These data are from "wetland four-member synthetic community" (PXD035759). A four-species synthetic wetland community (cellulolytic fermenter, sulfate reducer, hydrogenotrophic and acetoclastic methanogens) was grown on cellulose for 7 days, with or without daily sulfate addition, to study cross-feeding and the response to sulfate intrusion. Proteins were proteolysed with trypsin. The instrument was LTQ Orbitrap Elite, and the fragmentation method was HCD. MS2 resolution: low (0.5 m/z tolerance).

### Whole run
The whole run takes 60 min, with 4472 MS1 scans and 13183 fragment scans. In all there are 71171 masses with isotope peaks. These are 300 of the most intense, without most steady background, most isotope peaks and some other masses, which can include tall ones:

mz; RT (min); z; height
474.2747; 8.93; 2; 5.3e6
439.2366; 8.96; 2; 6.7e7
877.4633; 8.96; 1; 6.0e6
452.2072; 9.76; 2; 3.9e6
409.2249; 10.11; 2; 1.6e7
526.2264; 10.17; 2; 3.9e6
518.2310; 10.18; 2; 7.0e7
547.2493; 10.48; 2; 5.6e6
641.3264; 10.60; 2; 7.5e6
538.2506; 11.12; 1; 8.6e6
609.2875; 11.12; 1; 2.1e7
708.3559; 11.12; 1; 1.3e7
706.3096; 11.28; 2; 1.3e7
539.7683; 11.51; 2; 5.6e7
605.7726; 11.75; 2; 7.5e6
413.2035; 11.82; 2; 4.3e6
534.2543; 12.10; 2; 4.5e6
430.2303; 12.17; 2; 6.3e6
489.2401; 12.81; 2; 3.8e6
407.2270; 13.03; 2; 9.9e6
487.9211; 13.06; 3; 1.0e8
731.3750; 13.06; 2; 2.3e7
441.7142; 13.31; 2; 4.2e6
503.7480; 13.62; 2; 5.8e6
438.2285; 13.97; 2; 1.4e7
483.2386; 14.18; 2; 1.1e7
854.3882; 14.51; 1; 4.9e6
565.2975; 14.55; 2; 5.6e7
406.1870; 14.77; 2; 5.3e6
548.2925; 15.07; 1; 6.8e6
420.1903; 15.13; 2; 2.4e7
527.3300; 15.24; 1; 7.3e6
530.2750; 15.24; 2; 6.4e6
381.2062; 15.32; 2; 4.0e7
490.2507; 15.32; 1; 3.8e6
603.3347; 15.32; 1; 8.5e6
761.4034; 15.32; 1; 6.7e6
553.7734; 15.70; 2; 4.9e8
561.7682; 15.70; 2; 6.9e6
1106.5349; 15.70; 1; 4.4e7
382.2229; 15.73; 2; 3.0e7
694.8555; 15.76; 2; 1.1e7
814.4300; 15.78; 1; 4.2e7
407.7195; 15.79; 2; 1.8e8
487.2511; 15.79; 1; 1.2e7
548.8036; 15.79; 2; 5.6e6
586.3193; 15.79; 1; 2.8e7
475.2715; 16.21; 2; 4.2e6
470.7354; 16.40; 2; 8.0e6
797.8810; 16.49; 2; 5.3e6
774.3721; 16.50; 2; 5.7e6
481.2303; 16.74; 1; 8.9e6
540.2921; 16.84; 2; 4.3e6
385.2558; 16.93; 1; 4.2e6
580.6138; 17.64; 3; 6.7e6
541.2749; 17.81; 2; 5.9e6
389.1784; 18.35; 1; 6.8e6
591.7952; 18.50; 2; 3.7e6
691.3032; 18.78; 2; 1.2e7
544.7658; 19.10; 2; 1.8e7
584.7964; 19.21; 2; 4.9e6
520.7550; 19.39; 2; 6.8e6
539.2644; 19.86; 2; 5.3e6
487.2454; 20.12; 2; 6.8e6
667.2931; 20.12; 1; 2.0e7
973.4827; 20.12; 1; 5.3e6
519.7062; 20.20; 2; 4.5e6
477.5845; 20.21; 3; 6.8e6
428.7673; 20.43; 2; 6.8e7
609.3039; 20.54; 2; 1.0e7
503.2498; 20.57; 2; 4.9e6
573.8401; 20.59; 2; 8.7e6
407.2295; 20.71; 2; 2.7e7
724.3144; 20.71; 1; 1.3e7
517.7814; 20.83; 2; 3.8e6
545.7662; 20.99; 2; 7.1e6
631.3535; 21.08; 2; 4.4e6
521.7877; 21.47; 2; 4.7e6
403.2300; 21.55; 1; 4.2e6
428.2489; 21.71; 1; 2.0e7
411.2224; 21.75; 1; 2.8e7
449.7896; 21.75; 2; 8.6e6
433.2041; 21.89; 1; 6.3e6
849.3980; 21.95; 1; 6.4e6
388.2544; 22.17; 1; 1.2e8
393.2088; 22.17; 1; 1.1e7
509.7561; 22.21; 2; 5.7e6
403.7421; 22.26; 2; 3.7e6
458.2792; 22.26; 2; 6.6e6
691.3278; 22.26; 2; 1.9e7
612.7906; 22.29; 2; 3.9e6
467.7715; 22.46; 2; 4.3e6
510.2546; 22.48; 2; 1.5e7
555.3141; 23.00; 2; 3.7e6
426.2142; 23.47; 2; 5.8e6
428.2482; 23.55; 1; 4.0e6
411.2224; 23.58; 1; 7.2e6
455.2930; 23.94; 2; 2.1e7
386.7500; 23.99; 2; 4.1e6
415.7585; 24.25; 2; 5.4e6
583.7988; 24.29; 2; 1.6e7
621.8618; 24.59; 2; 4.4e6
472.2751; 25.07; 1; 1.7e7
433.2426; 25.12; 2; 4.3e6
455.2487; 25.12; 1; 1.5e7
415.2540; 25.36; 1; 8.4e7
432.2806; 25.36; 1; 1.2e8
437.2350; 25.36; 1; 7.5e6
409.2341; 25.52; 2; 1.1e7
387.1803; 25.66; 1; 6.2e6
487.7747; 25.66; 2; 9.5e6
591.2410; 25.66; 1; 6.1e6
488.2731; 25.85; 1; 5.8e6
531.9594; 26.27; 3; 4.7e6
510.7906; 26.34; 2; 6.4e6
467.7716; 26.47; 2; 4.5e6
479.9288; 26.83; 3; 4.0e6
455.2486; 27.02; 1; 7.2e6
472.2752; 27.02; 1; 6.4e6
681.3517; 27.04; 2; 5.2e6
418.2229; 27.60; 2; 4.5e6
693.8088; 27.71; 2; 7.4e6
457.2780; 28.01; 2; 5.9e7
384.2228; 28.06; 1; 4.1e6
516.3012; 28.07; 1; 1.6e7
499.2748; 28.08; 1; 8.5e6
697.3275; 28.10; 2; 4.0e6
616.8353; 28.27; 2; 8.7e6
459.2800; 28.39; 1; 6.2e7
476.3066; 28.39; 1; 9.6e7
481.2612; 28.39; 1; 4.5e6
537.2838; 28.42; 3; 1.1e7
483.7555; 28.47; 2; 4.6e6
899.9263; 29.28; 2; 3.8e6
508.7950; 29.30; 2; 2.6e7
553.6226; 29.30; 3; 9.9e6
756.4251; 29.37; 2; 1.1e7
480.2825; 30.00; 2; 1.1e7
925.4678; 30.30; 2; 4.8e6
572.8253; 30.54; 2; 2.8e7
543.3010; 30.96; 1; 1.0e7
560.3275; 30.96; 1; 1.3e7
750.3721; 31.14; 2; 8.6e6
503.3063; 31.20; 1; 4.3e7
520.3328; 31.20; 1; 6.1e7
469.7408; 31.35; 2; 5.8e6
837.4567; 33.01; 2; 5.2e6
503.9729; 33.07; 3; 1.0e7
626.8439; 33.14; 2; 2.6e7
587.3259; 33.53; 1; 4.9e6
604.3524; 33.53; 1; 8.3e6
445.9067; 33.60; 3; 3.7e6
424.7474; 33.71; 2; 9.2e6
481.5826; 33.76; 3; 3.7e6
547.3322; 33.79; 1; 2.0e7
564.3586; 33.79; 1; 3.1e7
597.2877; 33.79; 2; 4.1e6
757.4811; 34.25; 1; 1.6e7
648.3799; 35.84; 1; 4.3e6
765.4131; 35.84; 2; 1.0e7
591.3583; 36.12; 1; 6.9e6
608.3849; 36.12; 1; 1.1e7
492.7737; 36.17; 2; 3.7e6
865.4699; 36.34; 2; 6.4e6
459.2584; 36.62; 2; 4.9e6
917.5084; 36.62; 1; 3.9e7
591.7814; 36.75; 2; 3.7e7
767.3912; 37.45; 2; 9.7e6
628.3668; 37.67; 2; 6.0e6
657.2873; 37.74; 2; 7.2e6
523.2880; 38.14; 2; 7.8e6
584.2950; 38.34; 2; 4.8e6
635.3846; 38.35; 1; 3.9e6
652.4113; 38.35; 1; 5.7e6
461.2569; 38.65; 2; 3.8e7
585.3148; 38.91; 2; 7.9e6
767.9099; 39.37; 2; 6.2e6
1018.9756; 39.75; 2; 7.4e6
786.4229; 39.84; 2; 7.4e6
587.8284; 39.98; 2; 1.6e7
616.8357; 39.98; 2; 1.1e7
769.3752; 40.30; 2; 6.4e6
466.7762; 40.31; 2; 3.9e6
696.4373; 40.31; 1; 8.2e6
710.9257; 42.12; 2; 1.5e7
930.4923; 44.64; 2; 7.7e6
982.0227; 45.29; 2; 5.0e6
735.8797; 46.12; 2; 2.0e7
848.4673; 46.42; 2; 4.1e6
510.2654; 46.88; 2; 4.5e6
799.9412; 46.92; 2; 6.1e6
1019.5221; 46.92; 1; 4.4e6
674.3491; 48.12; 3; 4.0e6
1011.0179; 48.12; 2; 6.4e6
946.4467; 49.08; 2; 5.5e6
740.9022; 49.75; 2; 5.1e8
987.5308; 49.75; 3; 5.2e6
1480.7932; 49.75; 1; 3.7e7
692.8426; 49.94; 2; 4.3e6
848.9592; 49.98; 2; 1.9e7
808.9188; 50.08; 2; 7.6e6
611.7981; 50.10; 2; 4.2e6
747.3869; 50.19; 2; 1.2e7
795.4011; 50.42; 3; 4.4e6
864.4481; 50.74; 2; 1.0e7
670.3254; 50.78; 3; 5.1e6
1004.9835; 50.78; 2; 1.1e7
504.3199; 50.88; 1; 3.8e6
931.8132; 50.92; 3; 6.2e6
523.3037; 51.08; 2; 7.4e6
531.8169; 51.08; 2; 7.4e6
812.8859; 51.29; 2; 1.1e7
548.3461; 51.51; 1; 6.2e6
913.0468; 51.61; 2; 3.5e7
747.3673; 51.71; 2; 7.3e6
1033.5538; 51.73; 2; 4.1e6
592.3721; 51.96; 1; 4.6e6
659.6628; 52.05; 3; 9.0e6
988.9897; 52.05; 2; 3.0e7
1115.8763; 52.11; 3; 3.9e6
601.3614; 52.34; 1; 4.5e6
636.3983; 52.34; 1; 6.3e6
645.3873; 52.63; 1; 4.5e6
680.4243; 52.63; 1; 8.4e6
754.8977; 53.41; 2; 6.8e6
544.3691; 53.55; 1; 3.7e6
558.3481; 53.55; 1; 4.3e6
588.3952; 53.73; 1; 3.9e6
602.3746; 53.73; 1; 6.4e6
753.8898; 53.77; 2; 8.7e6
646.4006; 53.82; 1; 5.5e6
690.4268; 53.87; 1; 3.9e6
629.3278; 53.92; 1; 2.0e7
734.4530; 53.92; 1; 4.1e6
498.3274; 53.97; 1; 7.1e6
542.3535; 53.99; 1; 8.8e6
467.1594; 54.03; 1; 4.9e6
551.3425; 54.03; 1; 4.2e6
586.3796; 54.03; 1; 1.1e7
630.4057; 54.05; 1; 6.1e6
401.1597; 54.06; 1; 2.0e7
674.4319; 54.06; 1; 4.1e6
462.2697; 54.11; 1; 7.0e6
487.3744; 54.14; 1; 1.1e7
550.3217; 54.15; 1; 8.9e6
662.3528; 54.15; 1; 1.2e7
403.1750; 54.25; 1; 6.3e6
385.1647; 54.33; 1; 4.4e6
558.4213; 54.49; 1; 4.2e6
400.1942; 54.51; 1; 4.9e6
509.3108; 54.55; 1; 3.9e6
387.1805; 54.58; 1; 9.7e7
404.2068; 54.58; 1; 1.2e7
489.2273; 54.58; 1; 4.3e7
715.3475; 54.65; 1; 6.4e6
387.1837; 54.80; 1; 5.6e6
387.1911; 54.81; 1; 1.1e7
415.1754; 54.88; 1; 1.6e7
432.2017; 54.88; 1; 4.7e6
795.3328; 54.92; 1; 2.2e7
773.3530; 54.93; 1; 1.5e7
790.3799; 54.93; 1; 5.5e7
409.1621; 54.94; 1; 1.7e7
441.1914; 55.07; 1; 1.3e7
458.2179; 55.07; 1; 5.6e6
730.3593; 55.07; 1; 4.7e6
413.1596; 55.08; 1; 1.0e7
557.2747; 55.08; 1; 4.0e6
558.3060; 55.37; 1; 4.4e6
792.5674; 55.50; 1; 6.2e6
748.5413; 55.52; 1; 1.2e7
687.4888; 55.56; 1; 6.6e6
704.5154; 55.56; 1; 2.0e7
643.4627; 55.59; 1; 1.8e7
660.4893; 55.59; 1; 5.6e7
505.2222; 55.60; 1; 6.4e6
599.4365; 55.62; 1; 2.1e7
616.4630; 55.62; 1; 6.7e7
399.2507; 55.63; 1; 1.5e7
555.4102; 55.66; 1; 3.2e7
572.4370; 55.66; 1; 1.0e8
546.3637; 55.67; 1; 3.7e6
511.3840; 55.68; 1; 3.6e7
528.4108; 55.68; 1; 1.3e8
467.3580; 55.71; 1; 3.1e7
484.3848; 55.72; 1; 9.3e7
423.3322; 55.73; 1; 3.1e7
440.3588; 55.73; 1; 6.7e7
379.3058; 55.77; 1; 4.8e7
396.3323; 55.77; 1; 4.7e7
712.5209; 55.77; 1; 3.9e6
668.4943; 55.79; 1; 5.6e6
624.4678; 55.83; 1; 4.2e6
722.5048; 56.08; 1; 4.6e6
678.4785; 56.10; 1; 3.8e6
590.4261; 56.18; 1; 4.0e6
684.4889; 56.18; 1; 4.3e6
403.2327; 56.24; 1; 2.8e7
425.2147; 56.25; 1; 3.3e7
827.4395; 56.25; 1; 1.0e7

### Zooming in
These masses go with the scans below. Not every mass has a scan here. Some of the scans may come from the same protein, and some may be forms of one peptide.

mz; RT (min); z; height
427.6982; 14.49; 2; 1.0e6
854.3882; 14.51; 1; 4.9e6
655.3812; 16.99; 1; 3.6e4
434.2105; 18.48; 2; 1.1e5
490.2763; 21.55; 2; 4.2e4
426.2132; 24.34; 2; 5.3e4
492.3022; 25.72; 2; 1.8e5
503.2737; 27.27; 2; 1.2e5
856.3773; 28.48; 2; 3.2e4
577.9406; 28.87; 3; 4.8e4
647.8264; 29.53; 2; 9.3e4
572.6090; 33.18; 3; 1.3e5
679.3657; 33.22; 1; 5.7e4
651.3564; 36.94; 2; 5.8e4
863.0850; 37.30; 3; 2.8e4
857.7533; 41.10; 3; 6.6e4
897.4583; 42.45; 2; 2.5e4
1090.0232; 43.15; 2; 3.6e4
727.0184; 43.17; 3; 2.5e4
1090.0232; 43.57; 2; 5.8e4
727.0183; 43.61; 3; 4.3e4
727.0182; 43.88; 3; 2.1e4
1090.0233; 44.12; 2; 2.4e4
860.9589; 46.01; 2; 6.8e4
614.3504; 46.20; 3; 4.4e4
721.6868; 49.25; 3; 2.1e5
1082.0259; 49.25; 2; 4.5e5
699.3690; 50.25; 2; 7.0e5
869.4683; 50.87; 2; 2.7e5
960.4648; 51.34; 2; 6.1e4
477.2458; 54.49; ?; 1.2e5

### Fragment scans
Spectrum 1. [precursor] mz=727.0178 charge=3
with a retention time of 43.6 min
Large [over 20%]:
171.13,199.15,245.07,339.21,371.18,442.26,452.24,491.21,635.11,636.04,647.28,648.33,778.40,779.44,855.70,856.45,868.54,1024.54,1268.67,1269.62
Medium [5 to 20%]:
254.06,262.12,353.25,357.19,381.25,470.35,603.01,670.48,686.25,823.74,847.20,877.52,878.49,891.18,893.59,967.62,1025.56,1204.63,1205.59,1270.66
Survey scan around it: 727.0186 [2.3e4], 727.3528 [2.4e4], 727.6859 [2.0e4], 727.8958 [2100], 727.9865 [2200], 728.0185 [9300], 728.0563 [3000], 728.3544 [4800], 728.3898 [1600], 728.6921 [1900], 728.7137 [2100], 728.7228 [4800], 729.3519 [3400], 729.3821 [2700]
Best match: VVISAPSADAPM(ox)FVMGVNDDK
Match confidence: firm, 99%
Assigned peaks:
171.13: a2
199.15: b2
245.07: y2-NH3
262.12: y2
452.24: b5-H2O
470.35: b5
491.21: y4
635.11: y11²⁺
647.28: y6
648.33: y6 M+1
670.48: y12²⁺
778.40: y7
779.44: y7 M+1
855.70: y16²⁺
877.52: y8
878.49: y8 M+1
891.18: y17²⁺
1024.54: y9
1025.56: y9 M+1
1268.67: y11

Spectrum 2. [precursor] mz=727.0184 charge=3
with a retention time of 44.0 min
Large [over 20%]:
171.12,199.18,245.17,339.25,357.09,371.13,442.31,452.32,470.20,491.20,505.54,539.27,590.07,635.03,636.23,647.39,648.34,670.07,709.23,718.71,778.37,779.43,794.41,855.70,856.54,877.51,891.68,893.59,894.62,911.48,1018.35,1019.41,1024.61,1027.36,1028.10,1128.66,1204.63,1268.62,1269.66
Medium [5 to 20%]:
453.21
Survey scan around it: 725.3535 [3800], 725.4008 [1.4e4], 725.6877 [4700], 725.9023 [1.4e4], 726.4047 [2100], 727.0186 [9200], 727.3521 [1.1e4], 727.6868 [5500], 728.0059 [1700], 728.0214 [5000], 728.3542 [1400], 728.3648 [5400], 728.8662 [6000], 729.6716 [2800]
The same precursor as scan 1 and at about the same time. Recurring here: scan 1's y4, y6, y7, y8, y9, y11, y11²⁺ and y16²⁺.
Best match: VVISAPSADAPM(ox)FVMGVNDDK
Match confidence: good, 90%
Other contenders: VVISAPSADAPMFVM(ox)GVNDDK - speculative, 5%
The peaks do not settle the modification site.
Assigned peaks, assuming the first:
171.12: a2
199.18: b2
245.17: y2-NH3
452.32: b5-H2O
470.20: b5
491.20: y4
635.03: y11²⁺
647.39: y6
648.34: y6 M+1
778.37: y7
779.43: y7 M+1
855.70: y16²⁺
877.51: y8
911.48: b10
1024.61: y9
1268.62: y11
1269.66: y11 M+1

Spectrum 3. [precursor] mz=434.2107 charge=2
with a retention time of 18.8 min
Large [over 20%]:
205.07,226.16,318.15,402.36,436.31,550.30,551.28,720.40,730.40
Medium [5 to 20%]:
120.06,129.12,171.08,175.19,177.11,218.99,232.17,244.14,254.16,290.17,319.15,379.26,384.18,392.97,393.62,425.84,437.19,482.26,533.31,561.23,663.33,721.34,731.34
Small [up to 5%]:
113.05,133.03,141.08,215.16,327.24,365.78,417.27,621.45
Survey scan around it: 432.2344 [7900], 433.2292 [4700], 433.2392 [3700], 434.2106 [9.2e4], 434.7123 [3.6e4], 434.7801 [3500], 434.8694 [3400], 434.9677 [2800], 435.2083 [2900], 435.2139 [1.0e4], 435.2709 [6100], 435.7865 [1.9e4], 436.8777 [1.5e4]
Best match: M(ox)GINGFGR
Match confidence: firm, 99%
Assigned peaks:
175.19: y1
177.11: a2
205.07: b2
215.16: y2-NH3
232.17: y2
290.17: a3
318.15: b3
379.26: y3
436.31: y4
437.19: y4 M+1
533.31: y5-NH3
550.30: y5
551.28: y5 M+1
663.33: y6
720.40: y7
721.34: y7 M+1

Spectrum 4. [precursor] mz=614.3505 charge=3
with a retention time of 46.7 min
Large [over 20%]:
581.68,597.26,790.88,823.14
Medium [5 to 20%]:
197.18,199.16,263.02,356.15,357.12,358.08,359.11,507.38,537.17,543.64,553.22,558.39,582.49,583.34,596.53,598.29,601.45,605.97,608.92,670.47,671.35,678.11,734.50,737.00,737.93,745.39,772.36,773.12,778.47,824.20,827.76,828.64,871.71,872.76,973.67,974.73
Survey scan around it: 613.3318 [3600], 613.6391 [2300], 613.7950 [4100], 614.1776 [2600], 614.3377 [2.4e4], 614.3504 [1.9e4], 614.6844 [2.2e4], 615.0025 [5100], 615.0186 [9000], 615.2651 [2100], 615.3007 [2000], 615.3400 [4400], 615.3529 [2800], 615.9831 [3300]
Best match: VPTADVSVVDLTVRLEK
Match confidence: firm, 99%
Assigned peaks:
197.18: b2
537.17: y9²⁺
581.68: y16³⁺
670.47: b7
737.00: y13²⁺
745.39: y6
772.36: y14²⁺
823.14: y15²⁺
871.71: y16²⁺
973.67: y8
974.73: y8 M+1

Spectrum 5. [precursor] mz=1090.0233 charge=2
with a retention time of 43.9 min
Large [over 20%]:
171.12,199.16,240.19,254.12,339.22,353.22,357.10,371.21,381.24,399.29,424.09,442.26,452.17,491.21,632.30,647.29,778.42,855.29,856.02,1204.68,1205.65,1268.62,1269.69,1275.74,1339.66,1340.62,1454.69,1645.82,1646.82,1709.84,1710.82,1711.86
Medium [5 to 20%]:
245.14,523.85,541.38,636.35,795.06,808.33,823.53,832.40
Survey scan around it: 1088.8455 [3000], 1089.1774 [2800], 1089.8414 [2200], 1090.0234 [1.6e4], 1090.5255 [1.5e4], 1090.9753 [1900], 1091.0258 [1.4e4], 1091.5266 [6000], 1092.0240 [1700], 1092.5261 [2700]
The same neutral mass as scan 1, in a different charge state and at about the same time. Recurring here: that scan's b2, y4, y6, y7, y11 and y16²⁺.
Best match: VVISAPSADAPM(ox)FVMGVNDDK
Match confidence: good, 85%
Assigned peaks:
171.12: a2
199.16: b2
245.14: y2-NH3
381.24: b4-H2O
399.29: b4
491.21: y4
636.35: b7-H2O
647.29: y6
778.42: y7
855.29: y16²⁺
1268.62: y11
1269.69: y11 M+1
1339.66: y12
1340.62: y12 M+1
1454.69: y13
1709.84: y16
1710.82: y16 M+1

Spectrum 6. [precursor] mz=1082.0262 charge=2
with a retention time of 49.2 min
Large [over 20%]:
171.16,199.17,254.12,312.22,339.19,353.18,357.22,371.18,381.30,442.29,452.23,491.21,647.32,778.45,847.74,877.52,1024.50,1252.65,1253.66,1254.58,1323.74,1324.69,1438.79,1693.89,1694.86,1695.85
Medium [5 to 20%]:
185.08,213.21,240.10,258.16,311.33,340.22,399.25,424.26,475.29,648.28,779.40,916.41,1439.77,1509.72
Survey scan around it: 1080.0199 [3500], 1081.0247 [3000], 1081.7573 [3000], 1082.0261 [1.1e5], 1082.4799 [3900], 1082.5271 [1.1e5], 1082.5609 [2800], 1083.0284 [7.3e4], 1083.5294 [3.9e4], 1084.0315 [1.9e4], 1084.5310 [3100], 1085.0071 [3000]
Against scan 1, this peptide measures about 15.99 Da lighter. The peaks in common include scan 1's b2, y4, y6, y7, y8 and y9. Shifted by that mass, divided by the ion's charge: scan 1's y11 to 1252.65, y16²⁺ to 847.74.
Best match: VVISAPSADAPMFVMGVNDDK
Match confidence: firm, 99%
Assigned peaks:
171.16: a2
199.17: b2
312.22: b3
381.30: b4-H2O
399.25: b4
442.29: a5
452.23: b5-H2O
491.21: y4
647.32: y6
648.28: y6 M+1
778.45: y7
779.40: y7 M+1
847.74: y16²⁺
877.52: y8
1024.50: y9
1252.65: y11
1253.66: y11 M+1
1323.74: y12
1324.69: y12 M+1
1438.79: y13
1439.77: y13 M+1
1509.72: y14
1693.89: y16

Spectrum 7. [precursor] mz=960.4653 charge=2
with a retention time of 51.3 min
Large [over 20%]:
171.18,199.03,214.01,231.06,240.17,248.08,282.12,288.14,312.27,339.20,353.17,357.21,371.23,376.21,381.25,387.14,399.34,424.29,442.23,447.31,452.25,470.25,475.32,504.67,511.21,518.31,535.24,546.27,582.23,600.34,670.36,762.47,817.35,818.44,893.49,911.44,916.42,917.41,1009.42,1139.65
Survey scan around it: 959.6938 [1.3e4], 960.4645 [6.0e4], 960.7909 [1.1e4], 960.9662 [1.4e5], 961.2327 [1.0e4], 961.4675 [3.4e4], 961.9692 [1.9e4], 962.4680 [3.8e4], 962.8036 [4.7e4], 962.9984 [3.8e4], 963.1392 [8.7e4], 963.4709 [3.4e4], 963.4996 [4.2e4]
Relative to scan 6, this peptide measures about 243.12 Da lighter. The peaks in common include that scan's b2, b3 and b4. Shifted by that mass: scan 6's y4 to 248.08 (y2 here), y7 to 535.24 (y5 here), y11 to 1009.42 (y9 here).
Best match: VVISAPSADAPMFVMGVND
Match confidence: good, 90%
Assigned peaks:
171.18: a2
199.03: b2
231.06: y2-NH3
248.08: y2
312.27: b3
371.23: a4
381.25: b4-H2O
387.14: y4-NH3
399.34: b4
452.25: b5-H2O
470.25: b5
535.24: y5
893.49: b10-H2O
911.44: b10
1009.42: y9
1139.65: b12

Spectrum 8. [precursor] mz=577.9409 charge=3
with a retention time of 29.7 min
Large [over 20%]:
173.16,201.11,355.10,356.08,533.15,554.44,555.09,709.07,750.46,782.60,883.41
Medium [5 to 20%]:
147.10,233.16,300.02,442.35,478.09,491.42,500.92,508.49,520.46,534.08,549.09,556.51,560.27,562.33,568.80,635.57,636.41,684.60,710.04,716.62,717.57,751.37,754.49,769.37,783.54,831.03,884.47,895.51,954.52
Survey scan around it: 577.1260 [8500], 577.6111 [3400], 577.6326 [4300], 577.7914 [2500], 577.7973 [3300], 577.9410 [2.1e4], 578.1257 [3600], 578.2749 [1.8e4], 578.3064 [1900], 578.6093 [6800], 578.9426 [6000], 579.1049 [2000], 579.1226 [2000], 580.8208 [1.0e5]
Best match: APM(ox)FVMGVNDDKYTK
Match confidence: fair, 70%
Other contenders: APMFVM(ox)GVNDDKYTK - speculative, 25%
The peaks do not settle the modification site.
Assigned peaks, assuming the first:
147.10: y1
442.35: y7²⁺
520.46: y9²⁺
554.44: y14³⁺
562.33: b5
635.57: y11²⁺
709.07: y12²⁺
750.46: b7
751.37: b7 M+1
769.37: y6
782.60: y13²⁺
831.03: y14²⁺
883.41: y7
884.47: y7 M+1

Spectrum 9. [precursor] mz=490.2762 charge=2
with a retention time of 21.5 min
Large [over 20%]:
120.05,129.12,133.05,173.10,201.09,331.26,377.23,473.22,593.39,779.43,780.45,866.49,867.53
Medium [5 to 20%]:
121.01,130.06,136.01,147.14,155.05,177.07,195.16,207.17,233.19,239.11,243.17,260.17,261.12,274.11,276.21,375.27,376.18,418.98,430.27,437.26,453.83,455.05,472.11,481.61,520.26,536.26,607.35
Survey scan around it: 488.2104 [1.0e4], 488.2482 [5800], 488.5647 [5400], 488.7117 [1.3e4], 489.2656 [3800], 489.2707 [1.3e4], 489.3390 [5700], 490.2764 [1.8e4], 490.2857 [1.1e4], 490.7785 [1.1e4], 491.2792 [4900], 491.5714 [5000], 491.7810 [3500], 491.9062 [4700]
Best match: LSGEYVAIK
Match confidence: firm, 99%
Assigned peaks:
129.12: y1-H2O
136.01: immonium Y
147.14: y1
173.10: a2
201.09: b2
243.17: y2-NH3
260.17: y2
331.26: y3
430.27: y4
593.39: y5
779.43: y7
780.45: y7 M+1
866.49: y8
867.53: y8 M+1

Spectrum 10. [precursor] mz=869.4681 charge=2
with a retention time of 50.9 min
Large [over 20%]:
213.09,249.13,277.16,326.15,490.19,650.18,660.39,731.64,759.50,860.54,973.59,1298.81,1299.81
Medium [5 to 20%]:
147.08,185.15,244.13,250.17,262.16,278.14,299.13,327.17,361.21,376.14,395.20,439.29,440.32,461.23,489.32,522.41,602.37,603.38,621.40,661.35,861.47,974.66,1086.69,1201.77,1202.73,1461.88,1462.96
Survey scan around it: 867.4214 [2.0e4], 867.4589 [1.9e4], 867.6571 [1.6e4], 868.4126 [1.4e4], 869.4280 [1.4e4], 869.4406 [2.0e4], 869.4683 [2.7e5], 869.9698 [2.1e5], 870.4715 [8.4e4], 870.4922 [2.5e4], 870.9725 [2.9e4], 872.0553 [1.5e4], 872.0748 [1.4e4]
Best match: IYYPDIITVGIEVDK
Match confidence: firm, 99%
Assigned peaks:
147.08: y1
244.13: y2-H2O
249.13: a2
262.16: y2
277.16: b2
361.21: y3
490.19: y4
603.38: y5
650.18: y12²⁺
660.39: y6
661.35: y6 M+1
731.64: y13²⁺
759.50: y7
973.59: y9
974.66: y9 M+1
1086.69: y10
1201.77: y11
1202.73: y11 M+1
1298.81: y12
1299.81: y12 M+1
1461.88: y13
1462.96: y13 M+1

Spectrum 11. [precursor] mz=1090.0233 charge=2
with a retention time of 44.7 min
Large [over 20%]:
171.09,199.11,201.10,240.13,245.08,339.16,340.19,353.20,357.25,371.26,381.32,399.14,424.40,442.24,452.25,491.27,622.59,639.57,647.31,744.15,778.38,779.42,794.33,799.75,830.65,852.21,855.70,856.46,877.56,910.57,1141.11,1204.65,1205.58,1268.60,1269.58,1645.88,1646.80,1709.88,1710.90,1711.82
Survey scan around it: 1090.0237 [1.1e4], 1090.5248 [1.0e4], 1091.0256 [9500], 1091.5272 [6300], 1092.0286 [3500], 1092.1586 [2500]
The same precursor as scan 5. Shared peaks include that scan's b2, y4, y6, y7, y11, y16 and y16²⁺.
Best match: VVISAPSADAPM(ox)FVMGVNDDK
Match confidence: fair, 80%
Other contenders: VVISAPSADAPMFVM(ox)GVNDDK - speculative, 10%
The peaks do not settle the modification site.
Assigned peaks, assuming the first:
171.09: a2
199.11: b2
371.26: a4
381.32: b4-H2O
452.25: b5-H2O
491.27: y4
647.31: y6
778.38: y7
779.42: y7 M+1
855.70: y16²⁺
877.56: y8
1268.60: y11
1269.58: y11 M+1
1709.88: y16
1710.90: y16 M+1

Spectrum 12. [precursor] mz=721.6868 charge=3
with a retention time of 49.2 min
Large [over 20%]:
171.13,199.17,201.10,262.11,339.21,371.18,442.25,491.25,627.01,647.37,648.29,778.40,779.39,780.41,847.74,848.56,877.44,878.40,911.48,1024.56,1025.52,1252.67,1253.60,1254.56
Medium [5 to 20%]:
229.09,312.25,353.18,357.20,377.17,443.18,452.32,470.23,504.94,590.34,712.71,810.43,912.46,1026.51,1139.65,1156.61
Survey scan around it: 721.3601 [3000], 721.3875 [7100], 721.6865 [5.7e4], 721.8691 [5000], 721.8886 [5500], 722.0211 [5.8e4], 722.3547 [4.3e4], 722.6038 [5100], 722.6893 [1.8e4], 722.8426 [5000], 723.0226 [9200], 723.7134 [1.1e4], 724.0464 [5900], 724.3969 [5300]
The same neutral mass as scan 6, in a different charge state and at about the same time. The peaks in common include scan 6's b3, y4, y6, y7, y8, y9, y11 and y16²⁺.
Best match: VVISAPSADAPMFVMGVNDDK
Match confidence: firm, 99%
Assigned peaks:
171.13: a2
199.17: b2
262.11: y2
312.25: b3
377.17: y3
452.32: b5-H2O
470.23: b5
491.25: y4
504.94: b11²⁺
590.34: y5
627.01: y11²⁺
647.37: y6
648.29: y6 M+1
778.40: y7
779.39: y7 M+1
847.74: y16²⁺
877.44: y8
878.40: y8 M+1
911.48: b10
912.46: b10 M+1
1024.56: y9
1025.52: y9 M+1
1139.65: b12
1252.67: y11
1253.60: y11 M+1

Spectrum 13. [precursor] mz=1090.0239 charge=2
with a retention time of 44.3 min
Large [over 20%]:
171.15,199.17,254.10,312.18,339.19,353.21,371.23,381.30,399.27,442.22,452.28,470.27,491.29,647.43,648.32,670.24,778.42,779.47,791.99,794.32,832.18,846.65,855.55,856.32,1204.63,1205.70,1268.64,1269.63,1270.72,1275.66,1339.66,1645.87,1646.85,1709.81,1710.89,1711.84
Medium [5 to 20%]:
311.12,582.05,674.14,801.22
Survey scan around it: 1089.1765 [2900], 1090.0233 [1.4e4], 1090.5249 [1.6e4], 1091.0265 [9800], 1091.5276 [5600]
Same neutral mass as scan 2, at another charge and at about the same time. Shared peaks include scan 2's b2, b5, y4, y6, y7, y11 and y16²⁺.
Best match: VVISAPSADAPM(ox)FVMGVNDDK
Match confidence: tentative, 55%
Other contenders: VVISAPSADAPMFVM(ox)GVNDDK - speculative, 35%
The peaks do not settle the modification site.
Assigned peaks, assuming the first:
171.15: a2
199.17: b2
312.18: b3
381.30: b4-H2O
399.27: b4
452.28: b5-H2O
470.27: b5
491.29: y4
647.43: y6
670.24: y12²⁺
778.42: y7
846.65: y16-H2O²⁺
855.55: y16²⁺
1268.64: y11
1269.63: y11 M+1
1339.66: y12
1709.81: y16
1710.89: y16 M+1

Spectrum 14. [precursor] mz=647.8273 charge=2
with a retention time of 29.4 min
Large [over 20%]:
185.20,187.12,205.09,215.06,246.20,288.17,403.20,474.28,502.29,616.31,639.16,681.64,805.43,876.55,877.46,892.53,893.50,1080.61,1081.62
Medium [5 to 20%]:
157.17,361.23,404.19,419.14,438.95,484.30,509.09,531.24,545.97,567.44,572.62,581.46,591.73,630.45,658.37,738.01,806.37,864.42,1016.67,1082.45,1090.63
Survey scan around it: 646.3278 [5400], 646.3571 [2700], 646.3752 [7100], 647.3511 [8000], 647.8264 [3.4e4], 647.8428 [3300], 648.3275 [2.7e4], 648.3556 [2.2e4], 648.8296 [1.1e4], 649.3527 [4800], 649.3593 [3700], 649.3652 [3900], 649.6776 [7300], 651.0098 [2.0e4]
Best match: LTGM(ox)AFRVPTAD
Match confidence: firm, 99%
Assigned peaks:
187.12: a2
205.09: y2
215.06: b2
288.17: y3-H2O
403.20: y4
404.19: y4 M+1
419.14: b4
438.95: y8²⁺
484.30: y5-H2O
502.29: y5
545.97: b10²⁺
581.46: b11²⁺
639.16: p-H2O²⁺
658.37: y6
805.43: y7
806.37: y7 M+1
876.55: y8
877.46: y8 M+1
892.53: b8
893.50: b8 M+1
1080.61: y10
1090.63: b10

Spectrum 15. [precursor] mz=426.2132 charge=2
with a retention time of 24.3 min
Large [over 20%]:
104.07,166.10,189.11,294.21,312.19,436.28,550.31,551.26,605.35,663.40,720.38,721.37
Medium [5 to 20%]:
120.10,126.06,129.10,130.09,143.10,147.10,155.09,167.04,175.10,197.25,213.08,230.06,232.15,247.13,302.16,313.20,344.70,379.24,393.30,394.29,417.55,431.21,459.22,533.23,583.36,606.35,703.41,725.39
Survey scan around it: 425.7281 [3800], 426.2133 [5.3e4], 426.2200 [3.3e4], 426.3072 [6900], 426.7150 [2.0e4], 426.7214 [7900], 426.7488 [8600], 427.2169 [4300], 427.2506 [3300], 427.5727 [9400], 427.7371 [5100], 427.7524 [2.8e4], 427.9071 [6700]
Compared with scan 3, the neutral mass is about 16.00 Da lighter. The peaks in common include that scan's y1, y2, y3, y4, y5, y6 and y7. Shifted by that mass: scan 3's b2 to 189.11, b3 to 302.16.
Best match: MGINGFGR
Match confidence: firm, 99%
Assigned peaks:
120.10: immonium F
175.10: y1
189.11: b2
232.15: y2
302.16: b3
379.24: y3
436.28: y4
533.23: y5-NH3
550.31: y5
551.26: y5 M+1
663.40: y6
703.41: y7-NH3
720.38: y7
721.37: y7 M+1

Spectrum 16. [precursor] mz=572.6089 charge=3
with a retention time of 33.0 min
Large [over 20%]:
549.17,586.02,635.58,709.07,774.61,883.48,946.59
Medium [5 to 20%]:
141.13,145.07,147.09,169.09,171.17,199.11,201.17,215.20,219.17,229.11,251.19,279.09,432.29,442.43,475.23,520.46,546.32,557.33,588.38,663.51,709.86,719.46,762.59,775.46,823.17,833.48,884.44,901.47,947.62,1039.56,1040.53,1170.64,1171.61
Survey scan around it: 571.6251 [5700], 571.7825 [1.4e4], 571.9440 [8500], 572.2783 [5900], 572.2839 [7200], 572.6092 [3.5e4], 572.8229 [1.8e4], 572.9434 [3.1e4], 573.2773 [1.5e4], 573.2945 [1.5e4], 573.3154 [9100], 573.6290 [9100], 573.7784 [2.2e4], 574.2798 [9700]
Best match: APMFVMGVNDDKYTK
Match confidence: firm, 99%
Assigned peaks:
141.13: a2
147.09: y1
169.09: b2
442.43: y7²⁺
520.46: y9²⁺
546.32: b5
549.17: y14³⁺
586.02: y10²⁺
635.58: y11²⁺
709.07: y12²⁺
774.61: y13²⁺
823.17: y14²⁺
833.48: b8
883.48: y7
884.44: y7 M+1
1039.56: y9
1040.53: y9 M+1
1170.64: y10
1171.61: y10 M+1

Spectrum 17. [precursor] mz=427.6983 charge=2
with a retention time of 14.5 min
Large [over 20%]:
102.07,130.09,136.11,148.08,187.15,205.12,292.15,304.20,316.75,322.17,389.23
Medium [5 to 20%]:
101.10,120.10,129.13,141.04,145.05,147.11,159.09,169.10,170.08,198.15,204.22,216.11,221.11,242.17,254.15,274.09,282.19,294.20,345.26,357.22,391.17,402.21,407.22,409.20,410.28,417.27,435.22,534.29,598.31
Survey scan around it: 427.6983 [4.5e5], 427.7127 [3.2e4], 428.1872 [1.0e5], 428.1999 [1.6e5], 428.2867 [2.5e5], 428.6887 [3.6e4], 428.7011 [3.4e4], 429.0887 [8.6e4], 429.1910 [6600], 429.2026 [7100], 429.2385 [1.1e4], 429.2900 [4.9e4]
Best match: YGTIQSGE
Match confidence: firm, 99%
Assigned peaks:
130.09: y1-H2O
148.08: y1
205.12: y2
221.11: b2
274.09: y3-H2O
292.15: y3
294.20: a3
304.20: b3-H2O
322.17: b3
402.21: y4-H2O
407.22: a4
417.27: b4-H2O
435.22: b4

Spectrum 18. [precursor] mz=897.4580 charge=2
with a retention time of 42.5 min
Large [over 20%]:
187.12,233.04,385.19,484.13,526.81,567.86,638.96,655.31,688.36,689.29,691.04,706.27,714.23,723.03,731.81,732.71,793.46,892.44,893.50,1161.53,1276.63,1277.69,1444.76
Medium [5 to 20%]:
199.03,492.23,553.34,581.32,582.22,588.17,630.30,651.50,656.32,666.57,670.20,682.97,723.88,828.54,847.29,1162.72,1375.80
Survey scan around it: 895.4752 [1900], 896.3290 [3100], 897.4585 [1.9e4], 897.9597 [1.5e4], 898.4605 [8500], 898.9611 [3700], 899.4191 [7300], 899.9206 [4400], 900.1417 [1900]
Best match: LTGM(ox)AFRVPTADVSVVD
Match confidence: good, 90%
Assigned peaks:
187.12: a2
233.04: y2
581.32: b11²⁺
638.96: b12²⁺
688.36: y13²⁺ or b13²⁺
731.81: b14²⁺
793.46: b7
892.44: b8
893.50: b8 M+1
1161.53: b11
1162.72: b11 M+1
1276.63: b12
1277.69: b12 M+1
1375.80: y13 or b13
1444.76: b14-H2O

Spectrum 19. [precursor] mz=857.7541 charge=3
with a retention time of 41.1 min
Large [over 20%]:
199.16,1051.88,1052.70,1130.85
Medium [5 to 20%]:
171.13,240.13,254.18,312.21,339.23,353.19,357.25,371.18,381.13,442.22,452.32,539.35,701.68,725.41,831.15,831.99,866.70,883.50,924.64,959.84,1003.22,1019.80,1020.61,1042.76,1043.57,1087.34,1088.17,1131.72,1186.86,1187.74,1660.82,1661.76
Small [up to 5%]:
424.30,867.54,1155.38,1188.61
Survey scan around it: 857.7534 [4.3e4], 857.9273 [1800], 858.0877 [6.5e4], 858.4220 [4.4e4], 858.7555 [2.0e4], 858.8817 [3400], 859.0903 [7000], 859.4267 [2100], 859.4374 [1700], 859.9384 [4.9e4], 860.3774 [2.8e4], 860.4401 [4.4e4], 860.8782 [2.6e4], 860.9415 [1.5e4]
Against scan 2, the neutral mass is about 392.21 Da heavier. The peaks in common include scan 2's b2. Moved by the same mass, divided by the ion's charge: scan 2's y11 to 1660.82 (y14 here), y11²⁺ to 831.15 (y14²⁺ here), y16²⁺ to 1051.88 (y19²⁺ here).
Best match: VVISAPSADAPMFVM(ox)GVNDDKYTK
Match confidence: fair, 75%
Other contenders: VVISAPSADAPM(ox)FVMGVNDDKYTK - speculative, 25%
The peaks do not settle the modification site.
Assigned peaks, assuming the first:
171.13: a2
199.16: b2
312.21: b3
371.18: a4
442.22: y7²⁺ or a5
452.32: b5-H2O
539.35: y4
701.68: y19³⁺
725.41: b8
831.15: y14²⁺
866.70: y15²⁺
1003.22: y18²⁺
1042.76: y19-H2O²⁺
1051.88: y19²⁺
1087.34: y20²⁺
1130.85: y21²⁺
1660.82: y14
1661.76: y14 M+1

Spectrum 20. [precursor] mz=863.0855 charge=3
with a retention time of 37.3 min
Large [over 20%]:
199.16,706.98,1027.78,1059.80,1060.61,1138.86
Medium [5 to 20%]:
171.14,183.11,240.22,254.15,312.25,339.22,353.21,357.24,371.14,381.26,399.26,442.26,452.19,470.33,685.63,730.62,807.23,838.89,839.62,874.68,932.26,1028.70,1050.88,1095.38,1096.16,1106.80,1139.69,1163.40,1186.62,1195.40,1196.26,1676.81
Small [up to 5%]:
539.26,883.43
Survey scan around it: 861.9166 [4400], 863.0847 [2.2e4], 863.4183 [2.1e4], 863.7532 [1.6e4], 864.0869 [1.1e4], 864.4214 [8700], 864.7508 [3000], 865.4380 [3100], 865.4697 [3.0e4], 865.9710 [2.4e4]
Relative to scan 2, this peptide measures about 408.20 Da heavier. Recurring here: scan 2's b2 and b5. Moved by the same mass, divided by the ion's charge: that scan's y7 to 1186.62 (y10 here), y11 to 1676.81 (y14 here), y11²⁺ to 838.89 (y14²⁺ here), y16²⁺ to 1059.80 (y19²⁺ here).
Best match: VVISAPSADAPM(ox)FVM(ox)GVNDDKYTK
Match confidence: good, 90%
Assigned peaks:
171.14: a2
199.16: b2
312.25: b3
371.14: a4
381.26: b4-H2O
399.26: b4
452.19: b5-H2O
470.33: b5
539.26: y4
706.98: y19³⁺
730.62: y20³⁺
838.89: y14²⁺
874.68: y15²⁺
883.43: y7
932.26: y16²⁺
1050.88: y19-H2O²⁺ or y19-NH3²⁺
1059.80: y19²⁺
1095.38: y20²⁺
1138.86: y21²⁺
1186.62: y10
1195.40: y22²⁺
1676.81: y14

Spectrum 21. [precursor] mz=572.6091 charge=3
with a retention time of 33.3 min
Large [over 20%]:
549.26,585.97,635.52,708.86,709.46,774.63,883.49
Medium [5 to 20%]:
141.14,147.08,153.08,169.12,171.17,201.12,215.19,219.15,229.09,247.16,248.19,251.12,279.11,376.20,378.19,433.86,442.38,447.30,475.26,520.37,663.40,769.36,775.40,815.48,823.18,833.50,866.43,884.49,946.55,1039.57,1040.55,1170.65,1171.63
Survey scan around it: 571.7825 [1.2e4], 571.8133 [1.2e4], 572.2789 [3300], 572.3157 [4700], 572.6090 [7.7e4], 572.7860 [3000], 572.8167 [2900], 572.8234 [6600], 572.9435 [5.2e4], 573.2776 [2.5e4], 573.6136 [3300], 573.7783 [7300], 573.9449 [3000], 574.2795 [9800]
The same precursor as scan 16 and at about the same time. Recurring here: that scan's y9²⁺, y10, y10²⁺, y11²⁺, y12²⁺, y13²⁺, y14²⁺ and y14³⁺.
Best match: APMFVMGVNDDKYTK
Match confidence: firm, 99%
Assigned peaks:
141.14: a2
147.08: y1
169.12: b2
442.38: y7²⁺
447.30: b4
520.37: y9²⁺
549.26: y14³⁺
585.97: y10²⁺
635.52: y11²⁺
708.86: y12²⁺
769.36: y6
774.63: y13²⁺
815.48: b8-H2O
823.18: y14²⁺
833.50: b8
866.43: y7-NH3
883.49: y7
884.49: y7 M+1
1039.57: y9
1040.55: y9 M+1
1170.65: y10
1171.63: y10 M+1

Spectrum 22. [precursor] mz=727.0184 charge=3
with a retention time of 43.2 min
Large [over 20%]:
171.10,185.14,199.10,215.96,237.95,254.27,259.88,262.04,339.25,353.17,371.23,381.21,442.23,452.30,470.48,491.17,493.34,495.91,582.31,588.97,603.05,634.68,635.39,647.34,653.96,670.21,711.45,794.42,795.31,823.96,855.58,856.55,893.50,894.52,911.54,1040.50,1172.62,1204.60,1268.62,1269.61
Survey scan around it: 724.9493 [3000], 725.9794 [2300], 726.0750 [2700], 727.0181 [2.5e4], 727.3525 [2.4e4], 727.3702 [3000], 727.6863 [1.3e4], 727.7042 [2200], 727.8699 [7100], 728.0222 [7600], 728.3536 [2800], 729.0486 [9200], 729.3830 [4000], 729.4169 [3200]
Same precursor as scan 2. A modification may sit on another residue here, which would move the fragments between the two sites. Shared peaks include scan 2's b2, b5, b10, y4, y6, y11, y11²⁺ and y16²⁺.
Best match: VVISAPSADAPMFVM(ox)GVNDDK
Match confidence: firm, 99%
Assigned peaks:
171.10: a2
199.10: b2
262.04: y2
381.21: b4-H2O
452.30: b5-H2O
470.48: b5
491.17: y4
495.91: b11-H2O²⁺
634.68: y11²⁺
647.34: y6
670.21: y12²⁺
794.42: y7
795.31: y7 M+1
855.58: y16²⁺
893.50: y8
894.52: y8 M+1
911.54: b10
1040.50: y9
1268.62: y11

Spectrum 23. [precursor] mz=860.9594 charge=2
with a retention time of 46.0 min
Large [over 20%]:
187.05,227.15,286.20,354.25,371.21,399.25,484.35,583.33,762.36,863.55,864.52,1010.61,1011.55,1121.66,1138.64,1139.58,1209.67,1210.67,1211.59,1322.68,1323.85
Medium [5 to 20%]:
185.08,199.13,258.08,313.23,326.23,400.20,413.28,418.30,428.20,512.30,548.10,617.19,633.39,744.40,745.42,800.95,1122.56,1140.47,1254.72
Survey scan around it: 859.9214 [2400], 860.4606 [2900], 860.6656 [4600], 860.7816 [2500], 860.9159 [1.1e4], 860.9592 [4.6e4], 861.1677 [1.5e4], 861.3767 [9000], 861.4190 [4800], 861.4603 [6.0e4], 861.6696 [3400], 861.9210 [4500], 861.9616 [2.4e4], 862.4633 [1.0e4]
Best match: GEVLLAQFTENTSAIK
Match confidence: firm, 99%
Assigned peaks:
187.05: b2
258.08: a3
286.20: b3
313.23: y3-H2O
371.21: a4
399.25: b4
400.20: b4 M+1
418.30: y4
484.35: a5
512.30: b5
583.33: b6
633.39: y6
744.40: y7-H2O
762.36: y7
863.55: y8
1010.61: y9
1011.55: y9 M+1
1121.66: y10-NH3
1122.56: y10-NH3 M+1
1138.64: y10
1139.58: y10 M+1
1209.67: y11
1322.68: y12
1323.85: y12 M+1

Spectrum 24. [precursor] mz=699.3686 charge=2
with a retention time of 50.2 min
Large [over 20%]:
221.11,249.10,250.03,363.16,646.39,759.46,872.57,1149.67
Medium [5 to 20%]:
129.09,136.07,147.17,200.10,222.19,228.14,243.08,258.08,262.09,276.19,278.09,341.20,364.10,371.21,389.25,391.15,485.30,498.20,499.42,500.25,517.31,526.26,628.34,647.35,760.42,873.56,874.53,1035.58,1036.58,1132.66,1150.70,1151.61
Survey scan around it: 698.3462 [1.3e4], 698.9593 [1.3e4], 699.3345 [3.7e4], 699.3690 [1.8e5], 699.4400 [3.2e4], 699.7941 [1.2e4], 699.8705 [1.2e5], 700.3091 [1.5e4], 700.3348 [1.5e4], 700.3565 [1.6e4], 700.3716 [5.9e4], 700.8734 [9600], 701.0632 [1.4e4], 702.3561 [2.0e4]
Best match: TFNYIIEQLEK
Match confidence: firm, 99%
Assigned peaks:
129.09: y1-H2O
136.07: immonium Y
147.17: y1
221.11: a2
249.10: b2
258.08: y2-H2O
276.19: y2
363.16: b3
364.10: b3 M+1
371.21: y3-H2O or y6-H2O²⁺
389.25: y3
498.20: a4
500.25: y4-NH3
517.31: y4
526.26: b4
628.34: y5-H2O
646.39: y5
647.35: y5 M+1
759.46: y6
760.42: y6 M+1
872.57: y7
873.56: y7 M+1
1035.58: y8
1036.58: y8 M+1
1132.66: y9-NH3
1149.67: y9
1150.70: y9 M+1

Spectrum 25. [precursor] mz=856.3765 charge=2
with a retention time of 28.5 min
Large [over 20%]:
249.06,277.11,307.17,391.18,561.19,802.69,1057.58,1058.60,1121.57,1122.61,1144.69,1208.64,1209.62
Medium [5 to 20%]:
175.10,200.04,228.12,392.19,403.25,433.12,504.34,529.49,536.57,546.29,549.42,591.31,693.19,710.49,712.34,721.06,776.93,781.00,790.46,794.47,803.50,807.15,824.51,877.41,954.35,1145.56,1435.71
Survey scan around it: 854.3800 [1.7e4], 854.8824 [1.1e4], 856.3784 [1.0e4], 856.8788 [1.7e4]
Best match: FENLSPM(ox)SEEEIDR
Match confidence: firm, 99%
Assigned peaks:
175.10: y1
249.06: a2
277.11: b2
391.18: b3
392.19: b3 M+1
403.25: y3
504.34: b4
561.19: y9²⁺
591.31: b5
790.46: y6
877.41: y7
1121.57: y9
1122.61: y9 M+1
1208.64: y10
1209.62: y10 M+1
1435.71: y12

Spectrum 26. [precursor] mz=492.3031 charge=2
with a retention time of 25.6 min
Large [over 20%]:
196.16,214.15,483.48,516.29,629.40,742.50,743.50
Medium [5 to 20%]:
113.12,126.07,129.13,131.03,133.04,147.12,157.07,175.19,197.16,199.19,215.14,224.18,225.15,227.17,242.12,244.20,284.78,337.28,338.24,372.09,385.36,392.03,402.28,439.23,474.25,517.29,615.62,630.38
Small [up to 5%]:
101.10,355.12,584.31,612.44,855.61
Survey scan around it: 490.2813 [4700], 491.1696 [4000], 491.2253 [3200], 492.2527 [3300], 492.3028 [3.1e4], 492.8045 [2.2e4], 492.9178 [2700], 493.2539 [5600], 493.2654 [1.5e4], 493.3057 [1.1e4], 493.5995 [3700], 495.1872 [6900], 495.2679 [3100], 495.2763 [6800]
Best match: QIILNNIR
Match confidence: firm, 99%
Assigned peaks:
101.10: a1
157.07: y1-H2O
175.19: y1
214.15: a2
224.18: b2-H2O
242.12: b2
337.28: b3-H2O
338.24: b3-NH3
355.12: b3
402.28: y3
483.48: p-H2O²⁺
516.29: y4
517.29: y4 M+1
612.44: y5-NH3
629.40: y5
630.38: y5 M+1
742.50: y6
743.50: y6 M+1
855.61: y7

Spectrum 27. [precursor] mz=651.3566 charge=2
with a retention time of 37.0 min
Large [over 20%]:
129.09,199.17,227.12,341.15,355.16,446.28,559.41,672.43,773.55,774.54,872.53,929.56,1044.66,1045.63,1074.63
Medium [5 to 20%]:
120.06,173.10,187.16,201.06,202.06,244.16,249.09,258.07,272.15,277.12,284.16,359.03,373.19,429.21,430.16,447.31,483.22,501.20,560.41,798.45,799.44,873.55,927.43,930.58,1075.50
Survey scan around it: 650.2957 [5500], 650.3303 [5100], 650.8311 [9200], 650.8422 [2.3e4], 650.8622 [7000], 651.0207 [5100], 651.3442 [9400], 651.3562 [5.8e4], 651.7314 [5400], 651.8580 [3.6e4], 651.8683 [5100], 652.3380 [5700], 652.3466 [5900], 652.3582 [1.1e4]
Best match: AGEN(deam)GVTIIGLTR
Match confidence: firm, 99%
Assigned peaks:
129.09: b2
258.07: b3
355.16: b4-H2O
373.19: b4
429.21: y4-NH3
430.16: b5
446.28: y4
447.31: y4 M+1
501.20: a6
559.41: y5
560.41: y5 M+1
672.43: y6
773.55: y7
774.54: y7 M+1
872.53: y8
873.55: y8 M+1
929.56: y9
930.58: y9 M+1
1044.66: y10
1045.63: y10 M+1

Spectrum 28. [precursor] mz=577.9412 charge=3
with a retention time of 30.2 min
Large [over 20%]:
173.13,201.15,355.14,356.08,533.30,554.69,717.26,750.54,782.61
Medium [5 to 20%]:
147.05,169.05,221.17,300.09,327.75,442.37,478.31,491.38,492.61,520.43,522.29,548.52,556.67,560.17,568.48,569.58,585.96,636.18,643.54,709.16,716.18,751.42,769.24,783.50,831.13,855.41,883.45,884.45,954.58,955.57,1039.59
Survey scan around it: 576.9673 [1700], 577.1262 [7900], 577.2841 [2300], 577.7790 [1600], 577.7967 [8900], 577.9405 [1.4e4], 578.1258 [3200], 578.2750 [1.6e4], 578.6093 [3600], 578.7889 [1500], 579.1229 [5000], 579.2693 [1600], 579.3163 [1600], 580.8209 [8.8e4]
Compared with scan 21, this peptide measures about 16.00 Da heavier. Shared peaks include scan 21's b2, y1, y6, y7, y7²⁺, y9 and y9²⁺. Shifted by that mass, divided by the ion's charge: scan 21's y11²⁺ to 643.54, y12²⁺ to 717.26, y13²⁺ to 782.61, y14²⁺ to 831.13, y14³⁺ to 554.69.
Best match: APMFVM(ox)GVNDDKYTK
Match confidence: good, 85%
Other contenders: APM(ox)FVMGVNDDKYTK - speculative, 15%
The peaks do not settle the modification site.
Assigned peaks, assuming the first:
147.05: y1
169.05: b2
300.09: b3
327.75: y5²⁺
442.37: y7²⁺
478.31: y12³⁺
520.43: y9²⁺
554.69: y14³⁺
643.54: y11²⁺
717.26: y12²⁺
750.54: b7
751.42: b7 M+1
769.24: y6
782.61: y13²⁺
831.13: y14²⁺
883.45: y7
884.45: y7 M+1
1039.59: y9

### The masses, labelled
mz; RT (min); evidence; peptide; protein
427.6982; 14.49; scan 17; YGTIQSGE; Transcription attenuation protein MtrB (B8I1Y8)
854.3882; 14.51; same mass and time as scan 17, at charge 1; YGTIQSGE; Transcription attenuation protein MtrB (B8I1Y8)
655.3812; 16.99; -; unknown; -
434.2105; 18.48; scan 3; M(ox)GINGFGR; Glyceraldehyde-3-phosphate dehydrogenase (B8I4V8)
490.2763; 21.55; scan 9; LSGEYVAIK; Transcription attenuation protein MtrB (B8I1Y8)
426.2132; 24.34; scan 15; MGINGFGR; Glyceraldehyde-3-phosphate dehydrogenase (B8I4V8)
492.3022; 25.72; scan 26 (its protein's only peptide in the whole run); QIILNNIR; Rubrerythrin family protein (B8I2Z0) (rests on one peptide)
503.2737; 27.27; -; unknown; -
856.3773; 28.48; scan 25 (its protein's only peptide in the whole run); FENLSPM(ox)SEEEIDR; Glycoside hydrolase family 3 domain protein (B8HZZ6) (rests on one peptide)
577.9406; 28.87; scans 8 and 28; APMFVM(ox)GVNDDKYTK (site uncertain); Glyceraldehyde-3-phosphate dehydrogenase (B8I4V8)
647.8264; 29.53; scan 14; LTGM(ox)AFRVPTAD; Glyceraldehyde-3-phosphate dehydrogenase (B8I4V8)
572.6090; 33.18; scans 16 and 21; APMFVMGVNDDKYTK; Glyceraldehyde-3-phosphate dehydrogenase (B8I4V8)
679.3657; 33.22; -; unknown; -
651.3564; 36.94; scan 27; AGEN(deam)GVTIIGLTR; Transcription attenuation protein MtrB (B8I1Y8)
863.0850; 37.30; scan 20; VVISAPSADAPM(ox)FVM(ox)GVNDDKYTK; Glyceraldehyde-3-phosphate dehydrogenase (B8I4V8)
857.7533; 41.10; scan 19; VVISAPSADAPMFVM(ox)GVNDDKYTK (site uncertain); Glyceraldehyde-3-phosphate dehydrogenase (B8I4V8)
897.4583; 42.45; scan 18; LTGM(ox)AFRVPTADVSVVD; Glyceraldehyde-3-phosphate dehydrogenase (B8I4V8)
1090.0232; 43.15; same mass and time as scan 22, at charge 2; VVISAPSADAPMFVM(ox)GVNDDK; Glyceraldehyde-3-phosphate dehydrogenase (B8I4V8)
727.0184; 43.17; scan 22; VVISAPSADAPMFVM(ox)GVNDDK; Glyceraldehyde-3-phosphate dehydrogenase (B8I4V8)
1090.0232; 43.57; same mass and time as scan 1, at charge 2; VVISAPSADAPM(ox)FVMGVNDDK; Glyceraldehyde-3-phosphate dehydrogenase (B8I4V8)
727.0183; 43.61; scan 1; VVISAPSADAPM(ox)FVMGVNDDK; Glyceraldehyde-3-phosphate dehydrogenase (B8I4V8)
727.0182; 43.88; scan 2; VVISAPSADAPM(ox)FVMGVNDDK (site uncertain); Glyceraldehyde-3-phosphate dehydrogenase (B8I4V8)
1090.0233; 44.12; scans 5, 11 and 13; VVISAPSADAPM(ox)FVMGVNDDK; Glyceraldehyde-3-phosphate dehydrogenase (B8I4V8)
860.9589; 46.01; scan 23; GEVLLAQFTENTSAIK; Transcription attenuation protein MtrB (B8I1Y8)
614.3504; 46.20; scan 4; VPTADVSVVDLTVRLEK; Glyceraldehyde-3-phosphate dehydrogenase (B8I4V8)
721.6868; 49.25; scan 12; VVISAPSADAPMFVMGVNDDK; Glyceraldehyde-3-phosphate dehydrogenase (B8I4V8)
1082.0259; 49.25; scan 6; VVISAPSADAPMFVMGVNDDK; Glyceraldehyde-3-phosphate dehydrogenase (B8I4V8)
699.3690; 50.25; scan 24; TFNYIIEQLEK; Pyridoxal-5'-phosphate-dependent protein beta subunit (B8I5Y0)
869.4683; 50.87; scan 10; IYYPDIITVGIEVDK; Pyridoxal-5'-phosphate-dependent protein beta subunit (B8I5Y0)
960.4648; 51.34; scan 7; VVISAPSADAPMFVMGVND; Glyceraldehyde-3-phosphate dehydrogenase (B8I4V8)
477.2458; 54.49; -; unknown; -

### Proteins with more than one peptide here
- Scans 1, 2, 3, 4, 5, 6, 7, 8, 11, 12, 13, 14, 15, 16, 18, 19, 20, 21, 22 and 28: 8 peptides of Glyceraldehyde-3-phosphate dehydrogenase (Ccel_2275, B8I4V8). These scans cover residues 5-12, 118-141 and 227-250 of its 335 residues.
- Scans 9, 17, 23 and 27: 4 peptides of Transcription attenuation protein MtrB (Ccel_1460, B8I1Y8). These scans cover residues 8-29, 44-59 and 70-77 of its 77 residues.
- Scans 10 and 24: 2 peptides of Pyridoxal-5'-phosphate-dependent protein beta subunit (Ccel_0413, B8I5Y0). These scans cover residues 52-62 and 199-213 of its 326 residues.